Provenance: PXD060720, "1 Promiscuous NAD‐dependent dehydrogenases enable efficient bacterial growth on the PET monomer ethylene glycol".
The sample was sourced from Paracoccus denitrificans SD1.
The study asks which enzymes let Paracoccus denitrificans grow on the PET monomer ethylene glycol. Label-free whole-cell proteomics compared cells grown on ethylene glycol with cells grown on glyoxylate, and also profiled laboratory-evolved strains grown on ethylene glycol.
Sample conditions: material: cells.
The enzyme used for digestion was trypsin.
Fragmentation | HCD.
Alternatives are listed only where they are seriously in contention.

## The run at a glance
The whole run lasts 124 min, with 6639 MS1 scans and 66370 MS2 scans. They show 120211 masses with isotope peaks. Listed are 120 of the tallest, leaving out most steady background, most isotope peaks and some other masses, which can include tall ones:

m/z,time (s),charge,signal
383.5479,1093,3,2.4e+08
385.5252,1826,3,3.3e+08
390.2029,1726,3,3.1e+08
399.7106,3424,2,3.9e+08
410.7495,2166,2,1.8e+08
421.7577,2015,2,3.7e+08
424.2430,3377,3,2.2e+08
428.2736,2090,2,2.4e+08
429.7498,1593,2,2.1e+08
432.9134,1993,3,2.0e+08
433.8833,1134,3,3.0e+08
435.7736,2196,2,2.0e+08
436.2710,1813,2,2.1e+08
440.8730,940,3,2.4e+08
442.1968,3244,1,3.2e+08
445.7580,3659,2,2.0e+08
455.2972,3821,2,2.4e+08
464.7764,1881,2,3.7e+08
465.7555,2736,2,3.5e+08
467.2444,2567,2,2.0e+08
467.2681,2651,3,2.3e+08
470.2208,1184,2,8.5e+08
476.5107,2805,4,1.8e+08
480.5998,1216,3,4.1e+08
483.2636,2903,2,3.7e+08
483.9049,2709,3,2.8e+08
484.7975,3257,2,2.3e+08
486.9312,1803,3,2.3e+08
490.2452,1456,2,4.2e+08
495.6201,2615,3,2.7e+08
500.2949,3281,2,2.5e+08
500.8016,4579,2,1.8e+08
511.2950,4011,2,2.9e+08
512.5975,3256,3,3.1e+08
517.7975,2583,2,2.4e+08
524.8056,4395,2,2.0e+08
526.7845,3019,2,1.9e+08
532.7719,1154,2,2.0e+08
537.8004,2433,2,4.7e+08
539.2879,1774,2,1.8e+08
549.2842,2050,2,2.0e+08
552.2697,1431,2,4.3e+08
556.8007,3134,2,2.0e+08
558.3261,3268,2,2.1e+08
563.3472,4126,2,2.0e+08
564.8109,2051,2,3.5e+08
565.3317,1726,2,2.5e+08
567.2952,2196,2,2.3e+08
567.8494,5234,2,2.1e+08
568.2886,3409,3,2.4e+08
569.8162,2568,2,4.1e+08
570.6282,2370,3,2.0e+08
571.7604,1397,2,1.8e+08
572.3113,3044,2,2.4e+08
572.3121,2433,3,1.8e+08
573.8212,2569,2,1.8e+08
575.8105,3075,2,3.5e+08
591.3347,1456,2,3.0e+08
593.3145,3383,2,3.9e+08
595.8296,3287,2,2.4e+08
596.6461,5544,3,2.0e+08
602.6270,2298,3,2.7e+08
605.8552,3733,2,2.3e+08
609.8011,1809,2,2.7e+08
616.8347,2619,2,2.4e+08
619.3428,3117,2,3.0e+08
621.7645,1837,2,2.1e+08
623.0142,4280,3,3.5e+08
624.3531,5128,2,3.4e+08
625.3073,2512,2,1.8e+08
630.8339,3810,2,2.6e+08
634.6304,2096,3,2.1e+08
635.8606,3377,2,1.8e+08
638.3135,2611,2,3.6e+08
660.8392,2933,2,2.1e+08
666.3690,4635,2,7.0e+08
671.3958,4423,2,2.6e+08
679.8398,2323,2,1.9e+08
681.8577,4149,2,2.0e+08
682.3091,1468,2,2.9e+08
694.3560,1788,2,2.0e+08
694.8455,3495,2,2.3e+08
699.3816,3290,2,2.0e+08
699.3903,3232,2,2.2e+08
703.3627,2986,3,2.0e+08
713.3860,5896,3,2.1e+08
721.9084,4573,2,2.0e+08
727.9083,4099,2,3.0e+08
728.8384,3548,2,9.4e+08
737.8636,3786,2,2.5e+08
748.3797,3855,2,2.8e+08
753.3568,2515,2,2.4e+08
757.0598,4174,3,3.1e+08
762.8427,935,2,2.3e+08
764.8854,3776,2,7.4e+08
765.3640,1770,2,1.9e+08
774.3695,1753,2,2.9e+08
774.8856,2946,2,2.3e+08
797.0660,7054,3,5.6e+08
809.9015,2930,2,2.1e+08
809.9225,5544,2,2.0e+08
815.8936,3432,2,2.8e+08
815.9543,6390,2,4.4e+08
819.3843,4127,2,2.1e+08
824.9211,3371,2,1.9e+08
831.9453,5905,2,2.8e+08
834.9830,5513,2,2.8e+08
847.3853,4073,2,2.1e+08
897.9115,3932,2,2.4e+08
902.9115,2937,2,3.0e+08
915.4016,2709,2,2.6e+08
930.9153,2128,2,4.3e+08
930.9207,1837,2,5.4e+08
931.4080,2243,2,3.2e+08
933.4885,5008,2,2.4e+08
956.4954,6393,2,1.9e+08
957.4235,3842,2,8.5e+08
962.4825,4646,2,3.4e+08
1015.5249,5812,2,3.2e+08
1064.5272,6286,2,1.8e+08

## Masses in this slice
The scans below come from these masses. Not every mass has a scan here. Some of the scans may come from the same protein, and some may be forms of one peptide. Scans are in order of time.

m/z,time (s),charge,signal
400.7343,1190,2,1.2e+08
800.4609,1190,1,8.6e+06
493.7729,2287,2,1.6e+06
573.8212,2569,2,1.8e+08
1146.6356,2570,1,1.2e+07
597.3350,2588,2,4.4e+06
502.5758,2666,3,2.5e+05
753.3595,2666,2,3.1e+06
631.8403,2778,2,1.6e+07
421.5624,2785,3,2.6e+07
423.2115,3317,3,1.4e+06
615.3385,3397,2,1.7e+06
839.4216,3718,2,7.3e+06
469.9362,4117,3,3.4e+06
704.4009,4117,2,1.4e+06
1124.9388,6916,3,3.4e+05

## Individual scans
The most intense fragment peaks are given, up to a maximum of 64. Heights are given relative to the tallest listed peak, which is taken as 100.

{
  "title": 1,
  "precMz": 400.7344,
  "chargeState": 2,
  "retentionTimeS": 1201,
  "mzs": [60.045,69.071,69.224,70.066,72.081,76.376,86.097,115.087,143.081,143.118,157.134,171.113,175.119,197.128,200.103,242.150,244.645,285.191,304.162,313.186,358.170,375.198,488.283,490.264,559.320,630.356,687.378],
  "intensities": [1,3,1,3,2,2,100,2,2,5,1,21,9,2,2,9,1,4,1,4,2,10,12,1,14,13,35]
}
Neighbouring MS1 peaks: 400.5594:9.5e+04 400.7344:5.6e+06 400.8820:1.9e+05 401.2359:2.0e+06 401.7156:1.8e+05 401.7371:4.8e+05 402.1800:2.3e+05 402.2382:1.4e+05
Proposed sequence: IGAAIAER
How sure: secure, 99%
Other contenders: n/a
Protein: Large ribosomal subunit protein uL18 (rplR, A1B043)
Annotated peaks: 86.097: Imm-L/I | 687.378: y7 | 171.113: b2 | 559.320: y5 | 630.356: y6 | 488.283: y4 | 375.198: y3 | 175.119: y1 | 242.150: b3 | 143.118: a2 | 313.186: b4 | 285.191: a4 | 200.103: internal-GAA | 115.087: internal-AA-28 | 143.081: internal-AA | 358.170: y3-17 | 244.645: y4^2 | 304.162: y2

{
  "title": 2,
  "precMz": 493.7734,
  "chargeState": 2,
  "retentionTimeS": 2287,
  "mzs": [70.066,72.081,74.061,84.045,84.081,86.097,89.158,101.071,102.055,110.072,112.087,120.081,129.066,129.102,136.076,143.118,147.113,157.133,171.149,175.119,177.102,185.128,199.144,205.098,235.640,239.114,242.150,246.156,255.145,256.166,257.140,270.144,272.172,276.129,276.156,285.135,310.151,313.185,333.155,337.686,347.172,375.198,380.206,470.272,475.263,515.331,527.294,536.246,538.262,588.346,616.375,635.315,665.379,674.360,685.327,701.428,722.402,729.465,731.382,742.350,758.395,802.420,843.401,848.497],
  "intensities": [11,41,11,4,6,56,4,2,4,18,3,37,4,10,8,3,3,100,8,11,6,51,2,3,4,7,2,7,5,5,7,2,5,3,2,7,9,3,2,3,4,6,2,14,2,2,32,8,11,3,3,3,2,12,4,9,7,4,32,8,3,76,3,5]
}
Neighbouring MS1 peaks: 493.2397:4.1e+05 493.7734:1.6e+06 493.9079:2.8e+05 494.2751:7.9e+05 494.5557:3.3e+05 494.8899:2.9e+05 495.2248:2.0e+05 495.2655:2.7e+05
Proposed sequence: AIAGFGPTPR
How sure: secure, 99%
Other contenders: n/a
Protein: ABC transporter related protein (Pden_4660, A1BB27)
Annotated peaks: 157.133: a2 | 802.420: y8 | 86.097: Imm-L/I | 185.128: b2 | 120.081: Imm-F | 527.294: y5 | 731.382: y7 | 470.272: y4 | 674.360: y6 | 175.119: y1 | 70.066: Imm-P | 74.061: Imm-T | 177.102: internal-GF-28 | 272.172: y2 | 256.166: b3 | 255.145: y2-17 | 129.066: internal-AG | 205.098: internal-GF | 112.087: Imm-R-17 | 337.686: y6^2 | 313.185: b4 | 242.150: internal-IAG | 101.071: internal-AG-28 | 333.155: internal-AGFG

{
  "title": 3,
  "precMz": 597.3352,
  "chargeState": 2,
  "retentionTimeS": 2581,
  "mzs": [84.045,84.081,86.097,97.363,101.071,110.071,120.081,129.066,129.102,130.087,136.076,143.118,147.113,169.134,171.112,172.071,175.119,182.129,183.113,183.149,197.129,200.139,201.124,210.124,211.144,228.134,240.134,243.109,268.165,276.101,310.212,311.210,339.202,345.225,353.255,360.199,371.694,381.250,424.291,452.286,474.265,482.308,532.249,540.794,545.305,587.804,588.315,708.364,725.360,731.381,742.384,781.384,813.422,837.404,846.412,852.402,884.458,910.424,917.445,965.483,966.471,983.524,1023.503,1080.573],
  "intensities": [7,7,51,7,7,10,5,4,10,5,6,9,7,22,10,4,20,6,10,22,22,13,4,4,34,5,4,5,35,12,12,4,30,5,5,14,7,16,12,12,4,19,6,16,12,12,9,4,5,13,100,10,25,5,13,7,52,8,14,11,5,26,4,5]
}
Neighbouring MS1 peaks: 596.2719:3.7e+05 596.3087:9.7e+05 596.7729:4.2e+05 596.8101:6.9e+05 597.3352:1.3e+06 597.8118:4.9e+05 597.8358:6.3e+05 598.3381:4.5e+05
Proposed sequence: LPVAAPLGDANR
How sure: secure, 99%
Other contenders: n/a
Protein: ABC transporter related protein (Pden_4660, A1BB27)
Annotated peaks: 742.384: y7 | 884.458: y9 | 86.097: Imm-L/I | 268.165: internal-PVA | 211.144: b2 | 339.202: internal-PVAA | 983.524: y10 | 813.422: y8 | 183.149: a2 | 197.129: internal-PV | 169.134: internal-PV-28 | 175.119: y1 | 381.250: b4 | 540.794: y11^2 | 360.199: y3 | 310.212: b3 | 424.291: a5 | 452.286: b5 | 171.112: internal-VA | 143.118: internal-VA-28 | 371.694: y7^2 | 532.249: y5 | 725.360: y7-17 | 353.255: a4 | 1080.573: y11 | 240.134: internal-AAP

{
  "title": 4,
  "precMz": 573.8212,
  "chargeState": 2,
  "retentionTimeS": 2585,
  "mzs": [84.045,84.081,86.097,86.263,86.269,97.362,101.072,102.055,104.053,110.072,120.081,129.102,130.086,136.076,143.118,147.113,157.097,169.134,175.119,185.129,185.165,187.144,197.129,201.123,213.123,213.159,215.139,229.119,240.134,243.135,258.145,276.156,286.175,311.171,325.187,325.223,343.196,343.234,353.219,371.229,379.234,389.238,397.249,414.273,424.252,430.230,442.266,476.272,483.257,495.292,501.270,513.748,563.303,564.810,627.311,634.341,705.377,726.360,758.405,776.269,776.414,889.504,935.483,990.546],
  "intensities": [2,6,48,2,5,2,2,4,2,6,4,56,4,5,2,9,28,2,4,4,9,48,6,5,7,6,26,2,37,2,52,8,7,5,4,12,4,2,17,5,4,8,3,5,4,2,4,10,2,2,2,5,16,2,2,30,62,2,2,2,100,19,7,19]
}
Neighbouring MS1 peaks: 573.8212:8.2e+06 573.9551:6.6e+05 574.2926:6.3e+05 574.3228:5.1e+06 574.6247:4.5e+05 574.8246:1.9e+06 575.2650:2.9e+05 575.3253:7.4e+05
Proposed sequence: GVTLAAASSLEK
How sure: secure, 99%
Other contenders: n/a
Protein: Large ribosomal subunit protein uL18 (rplR, A1B043)
Annotated peaks: 776.414: y8 | 705.377: y7 | 129.102: a2 | 258.145: b3 | 187.144: internal-TL-28 | 86.097: Imm-L/I | 240.134: b3-18 | 634.341: y6 | 157.097: b2 | 215.139: internal-TL | 889.504: y9 | 990.546: y10 | 353.219: b4-18 | 563.303: y5 | 476.272: y4 | 147.113: y1 | 276.156: y2 | 389.238: y3 | 286.175: internal-TLA | 84.081: Imm-K-17 | 197.129: internal-TL-18 | 414.273: a5 | 371.229: b4 | 201.123: internal-VT | 442.266: b5 | 424.252: b5-18 | 185.129: internal-LA | 130.086: y1-17 | 102.055: Imm-E | 343.234: a4 | 495.292: b6-18 | 84.045: Imm-E-18 | 243.135: internal-LE | 758.405: b9

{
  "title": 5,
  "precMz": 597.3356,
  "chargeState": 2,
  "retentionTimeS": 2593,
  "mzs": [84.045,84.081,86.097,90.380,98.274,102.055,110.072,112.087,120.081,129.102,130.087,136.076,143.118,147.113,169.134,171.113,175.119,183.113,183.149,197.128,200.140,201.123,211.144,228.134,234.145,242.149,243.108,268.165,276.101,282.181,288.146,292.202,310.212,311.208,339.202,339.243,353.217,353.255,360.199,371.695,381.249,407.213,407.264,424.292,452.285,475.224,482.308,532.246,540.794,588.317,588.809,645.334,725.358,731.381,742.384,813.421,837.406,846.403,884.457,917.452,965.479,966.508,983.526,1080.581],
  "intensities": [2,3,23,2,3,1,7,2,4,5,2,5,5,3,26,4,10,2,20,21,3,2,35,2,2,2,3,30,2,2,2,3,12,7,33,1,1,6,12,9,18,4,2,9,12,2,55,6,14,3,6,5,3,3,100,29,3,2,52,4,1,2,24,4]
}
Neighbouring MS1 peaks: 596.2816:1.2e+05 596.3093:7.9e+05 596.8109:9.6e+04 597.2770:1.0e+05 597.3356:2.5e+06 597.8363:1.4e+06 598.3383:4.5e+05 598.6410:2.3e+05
Same precursor as scan 3 and at about the same time. Recurring here: scan 3's y5, y7, y7^2, y8, y9, y10, y11 and y11^2.
Proposed sequence: LPVAAPLGDANR
How sure: secure, 99%
Other contenders: n/a
Protein: ABC transporter related protein (Pden_4660, A1BB27)
Annotated peaks: 742.384: y7 | 884.457: y9 | 211.144: b2 | 339.202: internal-PVAA | 268.165: internal-PVA | 813.421: y8 | 169.134: internal-PV-28 | 983.526: y10 | 86.097: Imm-L/I | 197.128: internal-PV | 183.149: a2 | 381.249: b4 | 540.794: y11^2 | 310.212: b3 | 360.199: y3 | 452.285: b5 | 175.119: y1 | 371.695: y7^2 | 424.292: a5 | 353.255: a4 | 532.246: y5 | 143.118: internal-VA-28 | 645.334: y6 | 1080.581: y11 | 171.113: internal-VA | 407.213: y8^2 | 292.202: b3-18 | 725.358: y7-17 | 966.508: y10-17 | 112.087: Imm-R-17 | 475.224: y4 | 282.181: internal-APL | 242.149: internal-VAA | 353.217: internal-AAPL

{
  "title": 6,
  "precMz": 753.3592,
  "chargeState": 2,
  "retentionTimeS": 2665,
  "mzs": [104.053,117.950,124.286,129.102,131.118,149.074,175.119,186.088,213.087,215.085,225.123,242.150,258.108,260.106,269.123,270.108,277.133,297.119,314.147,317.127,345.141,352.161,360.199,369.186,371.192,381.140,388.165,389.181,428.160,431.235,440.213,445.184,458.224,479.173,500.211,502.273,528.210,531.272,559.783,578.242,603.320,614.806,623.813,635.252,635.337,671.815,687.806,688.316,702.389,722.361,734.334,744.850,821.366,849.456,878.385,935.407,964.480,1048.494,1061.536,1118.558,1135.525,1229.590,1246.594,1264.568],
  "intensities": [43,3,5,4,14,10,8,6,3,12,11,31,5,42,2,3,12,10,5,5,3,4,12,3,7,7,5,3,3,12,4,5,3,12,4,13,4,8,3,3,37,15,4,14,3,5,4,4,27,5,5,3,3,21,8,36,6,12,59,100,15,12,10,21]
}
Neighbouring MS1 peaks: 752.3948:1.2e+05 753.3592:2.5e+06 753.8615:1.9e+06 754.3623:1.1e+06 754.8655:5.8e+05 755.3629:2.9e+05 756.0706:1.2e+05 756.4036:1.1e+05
Proposed sequence: GAMQGPDFVTAAGQR
How sure: secure, 99%
Other contenders: n/a
Protein: ABC transporter related protein (Pden_4660, A1BB27)
Annotated peaks: 1118.558: y11 | 1061.536: y10 | 104.053: Imm-M | 260.106: b3 | 603.320: y6 | 702.389: y7 | 849.456: y8 | 614.806: y12-18^2 | 502.273: y5 | 431.235: y4 | 360.199: y3 | 1229.590: y12-17 | 531.272: y10^2 | 175.119: y1 | 964.480: y9 | 186.088: internal-QG | 445.184: b5 | 388.165: b4 | 317.127: internal-MQG | 623.813: y12^2 | 213.087: internal-PD | 270.108: internal-GPD | 428.160: b5-17 | 559.783: y11^2 | 744.850: p-17^2

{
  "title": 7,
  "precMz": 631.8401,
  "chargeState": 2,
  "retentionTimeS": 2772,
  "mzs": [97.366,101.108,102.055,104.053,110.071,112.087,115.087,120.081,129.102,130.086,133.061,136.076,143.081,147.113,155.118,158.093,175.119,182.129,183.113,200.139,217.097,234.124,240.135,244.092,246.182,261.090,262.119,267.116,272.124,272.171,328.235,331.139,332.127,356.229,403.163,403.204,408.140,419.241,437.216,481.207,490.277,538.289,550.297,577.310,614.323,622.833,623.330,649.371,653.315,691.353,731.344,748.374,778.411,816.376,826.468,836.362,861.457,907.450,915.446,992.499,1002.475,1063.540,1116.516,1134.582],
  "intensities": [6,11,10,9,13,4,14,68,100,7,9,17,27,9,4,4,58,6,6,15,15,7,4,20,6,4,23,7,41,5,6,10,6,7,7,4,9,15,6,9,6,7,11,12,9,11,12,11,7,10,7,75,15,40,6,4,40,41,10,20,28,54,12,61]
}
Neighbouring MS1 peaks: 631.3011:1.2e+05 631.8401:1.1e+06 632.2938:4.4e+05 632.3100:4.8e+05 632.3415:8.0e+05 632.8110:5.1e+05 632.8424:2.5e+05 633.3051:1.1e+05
Proposed sequence: KAGVEEVIFDR
How sure: secure, 99%
Other contenders: n/a
Protein: Large ribosomal subunit protein uL18 (rplR, A1B043)
Annotated peaks: 120.081: Imm-F | 1134.582: y10 | 175.119: y1 | 1063.540: y9 | 907.450: y7 | 778.411: y6 | 200.139: b2 | 623.330: p-17^2 | 550.297: y4 | 622.833: p-18^2 | 649.371: y5 | 101.108: a1 | 102.055: Imm-E | 614.323: b6 | 356.229: b4 | 328.235: a4 | 183.113: b2-17 | 437.216: y3 | 826.468: b8 | 182.129: b2-18 | 158.093: y1-17 | 240.135: b3-17 | 112.087: Imm-R-17
Likely interfering peptide: FNSVYDEYVK, charge 2, m/z 632.30; its peaks: 147.113: y1 | 246.182: y2 | 262.119: b2 | 538.289: y4 | 653.315: y5 | 816.376: y6 | 915.446: y7 | 1002.475: y8 | 1116.516: y9

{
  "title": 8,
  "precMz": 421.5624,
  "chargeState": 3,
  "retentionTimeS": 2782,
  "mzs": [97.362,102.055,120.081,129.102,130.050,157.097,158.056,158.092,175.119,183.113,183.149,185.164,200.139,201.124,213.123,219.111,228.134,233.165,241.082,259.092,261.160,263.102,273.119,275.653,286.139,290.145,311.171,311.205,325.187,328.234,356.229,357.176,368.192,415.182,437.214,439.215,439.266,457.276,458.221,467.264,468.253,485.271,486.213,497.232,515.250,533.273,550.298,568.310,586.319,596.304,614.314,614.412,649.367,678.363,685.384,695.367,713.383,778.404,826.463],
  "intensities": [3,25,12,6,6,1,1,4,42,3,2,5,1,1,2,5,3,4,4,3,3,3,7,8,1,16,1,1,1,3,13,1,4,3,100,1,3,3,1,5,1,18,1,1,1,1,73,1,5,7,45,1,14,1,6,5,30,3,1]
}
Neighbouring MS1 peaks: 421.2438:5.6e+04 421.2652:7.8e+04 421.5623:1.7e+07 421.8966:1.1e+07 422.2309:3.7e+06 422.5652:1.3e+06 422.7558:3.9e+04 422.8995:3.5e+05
Same neutral mass as scan 7, in a different charge state and at about the same time. The peaks in common include scan 7's b4, b6, b8, y1, y3, y4, y5 and y6.
Proposed sequence: KAGVEEVIFDR
How sure: secure, 99%
Other contenders: n/a
Protein: Large ribosomal subunit protein uL18 (rplR, A1B043)
Annotated peaks: 437.214: y3 | 550.298: y4 | 614.314: b6 | 175.119: y1 | 713.383: b7 | 102.055: Imm-E | 485.271: b5 | 290.145: y2 | 649.367: y5 | 356.229: b4 | 120.081: b3-18^2 | 275.653: y4^2 | 273.119: y2-17 | 596.304: b6-18 | 129.102: internal-GV-28 | 685.384: a7 | 586.319: a6 | 467.264: b5-18 | 219.111: y3^2 | 695.367: b7-18 | 241.082: internal-EE-18 | 158.092: y1-17 | 233.165: internal-IF-28 | 457.276: a5 | 778.404: y6 | 328.234: a4 | 415.182: internal-GVEE | 263.102: internal-FD | 183.113: b2-17 | 228.134: internal-AGV | 259.092: internal-EE | 261.160: internal-IF | 200.139: b2 | 357.176: internal-AGVE | 325.187: y5^2 | 826.463: b8 | 157.097: internal-GV | 533.273: y4-17 | 286.139: internal-GVE

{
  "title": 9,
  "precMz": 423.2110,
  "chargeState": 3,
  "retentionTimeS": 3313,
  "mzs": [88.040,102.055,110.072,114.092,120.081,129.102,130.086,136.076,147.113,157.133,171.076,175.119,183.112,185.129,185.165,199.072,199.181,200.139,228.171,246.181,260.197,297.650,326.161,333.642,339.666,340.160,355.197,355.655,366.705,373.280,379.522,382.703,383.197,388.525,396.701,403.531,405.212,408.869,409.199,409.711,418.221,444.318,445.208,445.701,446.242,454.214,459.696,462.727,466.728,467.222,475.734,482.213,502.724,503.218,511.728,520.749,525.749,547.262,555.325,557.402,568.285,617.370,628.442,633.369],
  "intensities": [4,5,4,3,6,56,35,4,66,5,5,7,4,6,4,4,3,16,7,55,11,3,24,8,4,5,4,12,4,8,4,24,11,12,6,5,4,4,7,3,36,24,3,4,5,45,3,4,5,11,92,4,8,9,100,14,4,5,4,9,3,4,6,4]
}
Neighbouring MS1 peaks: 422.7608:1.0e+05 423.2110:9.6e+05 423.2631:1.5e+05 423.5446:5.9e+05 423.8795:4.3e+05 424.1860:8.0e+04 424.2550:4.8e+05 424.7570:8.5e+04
Proposed sequence: no confident match

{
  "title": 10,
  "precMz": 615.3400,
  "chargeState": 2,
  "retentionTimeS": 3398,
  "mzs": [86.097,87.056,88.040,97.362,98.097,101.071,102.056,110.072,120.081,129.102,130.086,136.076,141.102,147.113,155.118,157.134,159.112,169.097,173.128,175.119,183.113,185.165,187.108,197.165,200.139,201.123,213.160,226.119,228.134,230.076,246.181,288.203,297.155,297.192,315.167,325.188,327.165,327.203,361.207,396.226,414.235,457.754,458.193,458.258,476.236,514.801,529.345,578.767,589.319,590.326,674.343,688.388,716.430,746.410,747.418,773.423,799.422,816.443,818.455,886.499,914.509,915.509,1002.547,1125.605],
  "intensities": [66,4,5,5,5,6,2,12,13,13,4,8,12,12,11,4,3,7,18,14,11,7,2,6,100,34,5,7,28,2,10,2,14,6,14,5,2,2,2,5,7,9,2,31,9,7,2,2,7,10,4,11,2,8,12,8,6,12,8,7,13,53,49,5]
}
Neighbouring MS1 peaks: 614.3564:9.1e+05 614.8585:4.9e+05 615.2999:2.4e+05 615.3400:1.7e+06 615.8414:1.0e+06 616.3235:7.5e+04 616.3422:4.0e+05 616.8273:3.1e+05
Proposed sequence: NISVQVIDDVK
How sure: secure, 99%
Other contenders: n/a
Protein: Large ribosomal subunit protein uL18 (rplR, A1B043)
Annotated peaks: 200.139: a2 | 86.097: Imm-L/I | 915.509: y8 | 1002.547: y9 | 201.123: internal-IS | 458.258: y8^2 | 228.134: b2 | 173.128: internal-IS-28 | 297.155: b3-18 | 315.167: b3 | 129.102: y1-18 | 816.443: y7 | 147.113: y1 | 688.388: y6 | 183.113: internal-IS-18 | 246.181: y2 | 476.236: y4 | 414.235: b4 | 589.319: y5 | 169.097: internal-SV-18 | 185.165: internal-VI-28 | 101.071: Imm-Q | 799.422: y7-17 | 88.040: Imm-D | 213.160: internal-VI | 396.226: b4-18 | 130.086: y1-17 | 87.056: a1 | 159.112: internal-SV-28 | 187.108: internal-SV | 327.203: internal-VQV | 361.207: y3

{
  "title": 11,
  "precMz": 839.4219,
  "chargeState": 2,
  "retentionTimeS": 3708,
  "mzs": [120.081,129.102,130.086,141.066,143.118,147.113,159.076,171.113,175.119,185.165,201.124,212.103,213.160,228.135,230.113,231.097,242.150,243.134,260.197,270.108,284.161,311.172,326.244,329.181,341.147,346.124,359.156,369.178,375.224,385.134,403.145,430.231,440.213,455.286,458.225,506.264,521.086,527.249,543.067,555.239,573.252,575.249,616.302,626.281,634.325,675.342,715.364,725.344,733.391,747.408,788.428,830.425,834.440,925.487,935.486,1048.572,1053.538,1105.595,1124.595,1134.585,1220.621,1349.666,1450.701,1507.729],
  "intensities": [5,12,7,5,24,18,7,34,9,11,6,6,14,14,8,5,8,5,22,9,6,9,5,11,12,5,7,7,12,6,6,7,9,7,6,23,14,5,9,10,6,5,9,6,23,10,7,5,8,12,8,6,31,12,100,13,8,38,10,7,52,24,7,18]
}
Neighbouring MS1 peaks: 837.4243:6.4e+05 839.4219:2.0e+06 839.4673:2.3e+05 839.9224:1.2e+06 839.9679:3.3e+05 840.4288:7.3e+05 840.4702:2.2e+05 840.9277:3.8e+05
Proposed sequence: no peptide assigned

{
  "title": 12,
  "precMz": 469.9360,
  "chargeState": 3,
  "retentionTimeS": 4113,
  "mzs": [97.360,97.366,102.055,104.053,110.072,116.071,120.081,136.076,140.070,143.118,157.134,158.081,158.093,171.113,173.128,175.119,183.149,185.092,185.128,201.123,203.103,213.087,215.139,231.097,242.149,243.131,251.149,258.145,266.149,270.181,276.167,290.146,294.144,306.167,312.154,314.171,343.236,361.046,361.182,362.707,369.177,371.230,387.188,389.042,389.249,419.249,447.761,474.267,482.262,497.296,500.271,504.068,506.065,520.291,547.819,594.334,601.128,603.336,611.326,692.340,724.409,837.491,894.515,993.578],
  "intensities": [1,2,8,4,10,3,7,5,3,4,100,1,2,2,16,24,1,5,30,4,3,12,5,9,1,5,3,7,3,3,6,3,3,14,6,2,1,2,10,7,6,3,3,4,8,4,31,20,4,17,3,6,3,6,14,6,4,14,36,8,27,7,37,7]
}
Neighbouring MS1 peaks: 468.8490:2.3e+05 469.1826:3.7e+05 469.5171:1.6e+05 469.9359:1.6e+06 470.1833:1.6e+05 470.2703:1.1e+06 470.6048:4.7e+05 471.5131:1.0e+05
Proposed sequence: ALETVGLLHLADR
How sure: secure, 99%
Other contenders: n/a
Protein: ABC transporter related protein (Pden_4660, A1BB27)
Annotated peaks: 157.134: a2 | 894.515: y8 | 611.326: y5 | 447.761: y8^2 | 185.128: b2 | 724.409: y6 | 175.119: y1 | 474.267: y4 | 497.296: y9^2 | 173.128: internal-TV-28 | 306.167: y5^2 | 547.819: y10^2 | 603.336: y11-18^2 | 213.087: internal-ET-18 | 110.072: Imm-H | 361.182: y3 | 231.097: internal-ET | 102.055: Imm-E | 258.145: internal-TVG | 993.578: y9 | 362.707: y6^2 | 837.491: y7 | 215.139: internal-LE-28 | 243.131: internal-LE | 201.123: internal-TV | 143.118: internal-GL-28 | 419.249: y7^2 | 290.146: y2 | 251.149: internal-LH | 203.103: internal-ET-28 | 270.181: internal-VGL | 371.230: internal-TVGL | 387.188: internal-ETVG | 158.093: y1-17 | 314.171: b3 | 171.113: internal-GL

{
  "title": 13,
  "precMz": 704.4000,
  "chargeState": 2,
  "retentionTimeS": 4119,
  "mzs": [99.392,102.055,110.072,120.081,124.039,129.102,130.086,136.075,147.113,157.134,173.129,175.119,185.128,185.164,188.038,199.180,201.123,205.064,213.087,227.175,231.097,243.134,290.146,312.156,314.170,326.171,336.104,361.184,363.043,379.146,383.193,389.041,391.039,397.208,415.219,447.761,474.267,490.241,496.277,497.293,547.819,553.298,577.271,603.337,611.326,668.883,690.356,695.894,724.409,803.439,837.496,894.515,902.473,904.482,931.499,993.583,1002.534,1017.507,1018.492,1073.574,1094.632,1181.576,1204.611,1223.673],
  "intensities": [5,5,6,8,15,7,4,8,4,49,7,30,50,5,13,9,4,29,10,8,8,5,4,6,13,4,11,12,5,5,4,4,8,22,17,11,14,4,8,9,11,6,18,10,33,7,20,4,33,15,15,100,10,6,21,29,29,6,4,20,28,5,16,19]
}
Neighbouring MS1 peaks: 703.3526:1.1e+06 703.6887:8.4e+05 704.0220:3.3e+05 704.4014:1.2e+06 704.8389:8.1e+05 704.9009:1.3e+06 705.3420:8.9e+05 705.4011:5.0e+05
The same neutral mass as scan 12, in a different charge state and at about the same time. The peaks in common include scan 12's y5, y6, y7, y8, y8^2, y9, y9^2 and y10^2.
Proposed sequence: ALETVGLLHLADR
How sure: secure, 99%
Other contenders: n/a
Protein: ABC transporter related protein (Pden_4660, A1BB27)
Annotated peaks: 894.515: y8 | 185.128: b2 | 157.134: a2 | 724.409: y6 | 611.326: y5 | 175.119: y1 | 993.583: y9 | 1094.632: y10 | 397.208: b4-18 | 1223.673: y11 | 415.219: b4 | 837.496: y7 | 474.267: y4 | 314.170: b3 | 361.184: y3 | 547.819: y10^2 | 447.761: y8^2 | 213.087: internal-ET-18 | 603.337: y11-18^2 | 199.180: internal-LL-28 | 497.293: y9^2 | 496.277: b5-18 | 227.175: internal-LL | 231.097: internal-ET | 173.129: internal-TV-28 | 668.883: y12^2 | 553.298: b6-18 | 110.072: Imm-H | 102.055: Imm-E | 243.134: internal-LE | 290.146: y2 | 695.894: p-17^2 | 201.123: internal-TV

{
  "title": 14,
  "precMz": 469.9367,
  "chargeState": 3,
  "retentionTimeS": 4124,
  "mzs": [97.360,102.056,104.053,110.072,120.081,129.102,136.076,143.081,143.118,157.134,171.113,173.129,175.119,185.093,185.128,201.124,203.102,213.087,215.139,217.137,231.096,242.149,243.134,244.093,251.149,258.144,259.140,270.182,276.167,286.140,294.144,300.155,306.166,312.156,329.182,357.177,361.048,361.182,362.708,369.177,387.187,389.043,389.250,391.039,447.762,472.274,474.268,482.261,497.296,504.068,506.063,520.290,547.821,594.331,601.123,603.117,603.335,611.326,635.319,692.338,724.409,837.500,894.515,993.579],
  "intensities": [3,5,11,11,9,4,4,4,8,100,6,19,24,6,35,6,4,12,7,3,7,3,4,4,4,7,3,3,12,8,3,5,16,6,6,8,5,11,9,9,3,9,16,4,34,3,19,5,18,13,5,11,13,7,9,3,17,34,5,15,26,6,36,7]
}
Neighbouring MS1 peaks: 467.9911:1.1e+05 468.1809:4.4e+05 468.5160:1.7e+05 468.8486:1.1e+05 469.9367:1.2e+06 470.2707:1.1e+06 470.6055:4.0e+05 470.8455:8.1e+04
The same precursor as scan 12 and at about the same time. The peaks in common include scan 12's y6, y6^2, y7, y8, y8^2, y9, y9^2 and y10^2.
Proposed sequence: ALETVGLLHLADR
How sure: secure, 99%
Other contenders: n/a
Protein: ABC transporter related protein (Pden_4660, A1BB27)
Annotated peaks: 157.134: a2 | 894.515: y8 | 185.128: b2 | 611.326: y5 | 447.762: y8^2 | 724.409: y6 | 175.119: y1 | 474.268: y4 | 173.129: internal-TV-28 | 497.296: y9^2 | 603.335: y11-18^2 | 306.166: y5^2 | 547.821: y10^2 | 213.087: internal-ET-18 | 361.182: y3 | 110.072: Imm-H | 362.708: y6^2 | 143.118: internal-GL-28 | 215.139: internal-LE-28 | 993.579: y9 | 258.144: internal-TVG | 231.096: internal-ET | 201.124: internal-TV | 837.500: y7 | 171.113: internal-GL | 102.056: Imm-E | 300.155: internal-LAD | 243.134: internal-LE | 203.102: internal-ET-28 | 251.149: internal-LH | 270.182: internal-VGL | 387.187: internal-ETVG

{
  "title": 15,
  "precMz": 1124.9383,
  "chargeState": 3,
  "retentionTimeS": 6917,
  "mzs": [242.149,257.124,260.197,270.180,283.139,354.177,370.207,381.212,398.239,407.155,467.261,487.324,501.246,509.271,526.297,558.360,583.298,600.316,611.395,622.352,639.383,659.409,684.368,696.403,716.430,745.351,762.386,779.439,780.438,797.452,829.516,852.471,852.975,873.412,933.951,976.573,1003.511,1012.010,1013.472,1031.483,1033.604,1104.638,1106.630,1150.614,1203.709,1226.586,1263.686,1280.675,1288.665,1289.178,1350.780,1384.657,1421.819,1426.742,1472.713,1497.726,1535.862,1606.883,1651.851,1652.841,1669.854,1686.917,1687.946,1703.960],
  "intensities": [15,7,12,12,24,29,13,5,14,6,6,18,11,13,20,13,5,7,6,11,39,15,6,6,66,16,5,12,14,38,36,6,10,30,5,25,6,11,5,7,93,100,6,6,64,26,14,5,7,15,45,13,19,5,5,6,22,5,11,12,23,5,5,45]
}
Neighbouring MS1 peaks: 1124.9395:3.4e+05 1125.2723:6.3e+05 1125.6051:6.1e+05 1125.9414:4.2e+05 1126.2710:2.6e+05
Proposed sequence: GVIQQIGTPQQLYDQPANAFVAGFLGTANILK
How sure: secure, 99%
Other contenders: n/a
Protein: ABC transporter related protein (Pden_4660, A1BB27)
Annotated peaks: 1104.638: y11 | 1033.604: y10 | 716.430: y7 | 1203.709: y12 | 1350.780: y13 | 1703.960: y17 | 639.383: b6 | 797.452: b8 | 829.516: y8 | 354.177: internal-PQQ | 976.573: y9 | 283.139: internal-PAN | 1669.854: b15 | 1535.862: y15 | 526.297: b5 | 1421.819: y14 | 487.324: y4 | 745.351: internal-PQQLYD | 242.149: internal-IQ | 659.409: y6 | 398.239: b4 | 370.207: internal-IQQ | 509.271: b5-17 | 558.360: y5 | 1652.841: b15-17 | 260.197: y2 | 779.439: b8-18 | 270.180: b3 | 622.352: b6-17 | 1651.851: b15-18 | 501.246: internal-PANAF | 852.975: y17^2 13C | 257.124: internal-QQ | 1288.665: y24^2 | 600.316: internal-PANAFV | 467.261: internal-PQQL | 407.155: internal-YDQ | 1150.614: b11 | 852.471: y17^2 | 696.403: b7 | 381.212: b4-17 | 1686.917: y17-17 | 1606.883: y16

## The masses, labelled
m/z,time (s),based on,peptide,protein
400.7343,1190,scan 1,IGAAIAER,rplR
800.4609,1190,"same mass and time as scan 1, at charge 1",IGAAIAER,rplR
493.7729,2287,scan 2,AIAGFGPTPR,ABC transporter related protein (A1BB27)
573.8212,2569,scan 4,GVTLAAASSLEK,rplR
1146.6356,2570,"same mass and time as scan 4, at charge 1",GVTLAAASSLEK,rplR
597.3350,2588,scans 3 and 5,LPVAAPLGDANR,ABC transporter related protein (A1BB27)
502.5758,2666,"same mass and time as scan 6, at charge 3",GAMQGPDFVTAAGQR,ABC transporter related protein (A1BB27)
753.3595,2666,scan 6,GAMQGPDFVTAAGQR,ABC transporter related protein (A1BB27)
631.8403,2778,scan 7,KAGVEEVIFDR,rplR
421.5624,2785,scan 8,KAGVEEVIFDR,rplR
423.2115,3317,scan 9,not assigned,-
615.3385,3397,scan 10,NISVQVIDDVK,rplR
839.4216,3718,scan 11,not assigned,-
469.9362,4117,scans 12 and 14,ALETVGLLHLADR,ABC transporter related protein (A1BB27)
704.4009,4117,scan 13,ALETVGLLHLADR,ABC transporter related protein (A1BB27)
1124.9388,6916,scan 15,GVIQQIGTPQQLYDQPANAFVAGFLGTANILK,ABC transporter related protein (A1BB27)

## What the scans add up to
- Scans 1, 4, 7, 8 and 10: 4 peptides of Large ribosomal subunit protein uL18 (rplR, A1B043). These scans cover residues 38-60, 76-83 and 86-96 of its 119 residues.
- Scans 2, 3, 5, 6, 12, 13, 14 and 15: 5 peptides of ABC transporter related protein (Pden_4660, A1BB27). These scans cover residues 52-61, 121-133 and 214-272 of its 347 residues.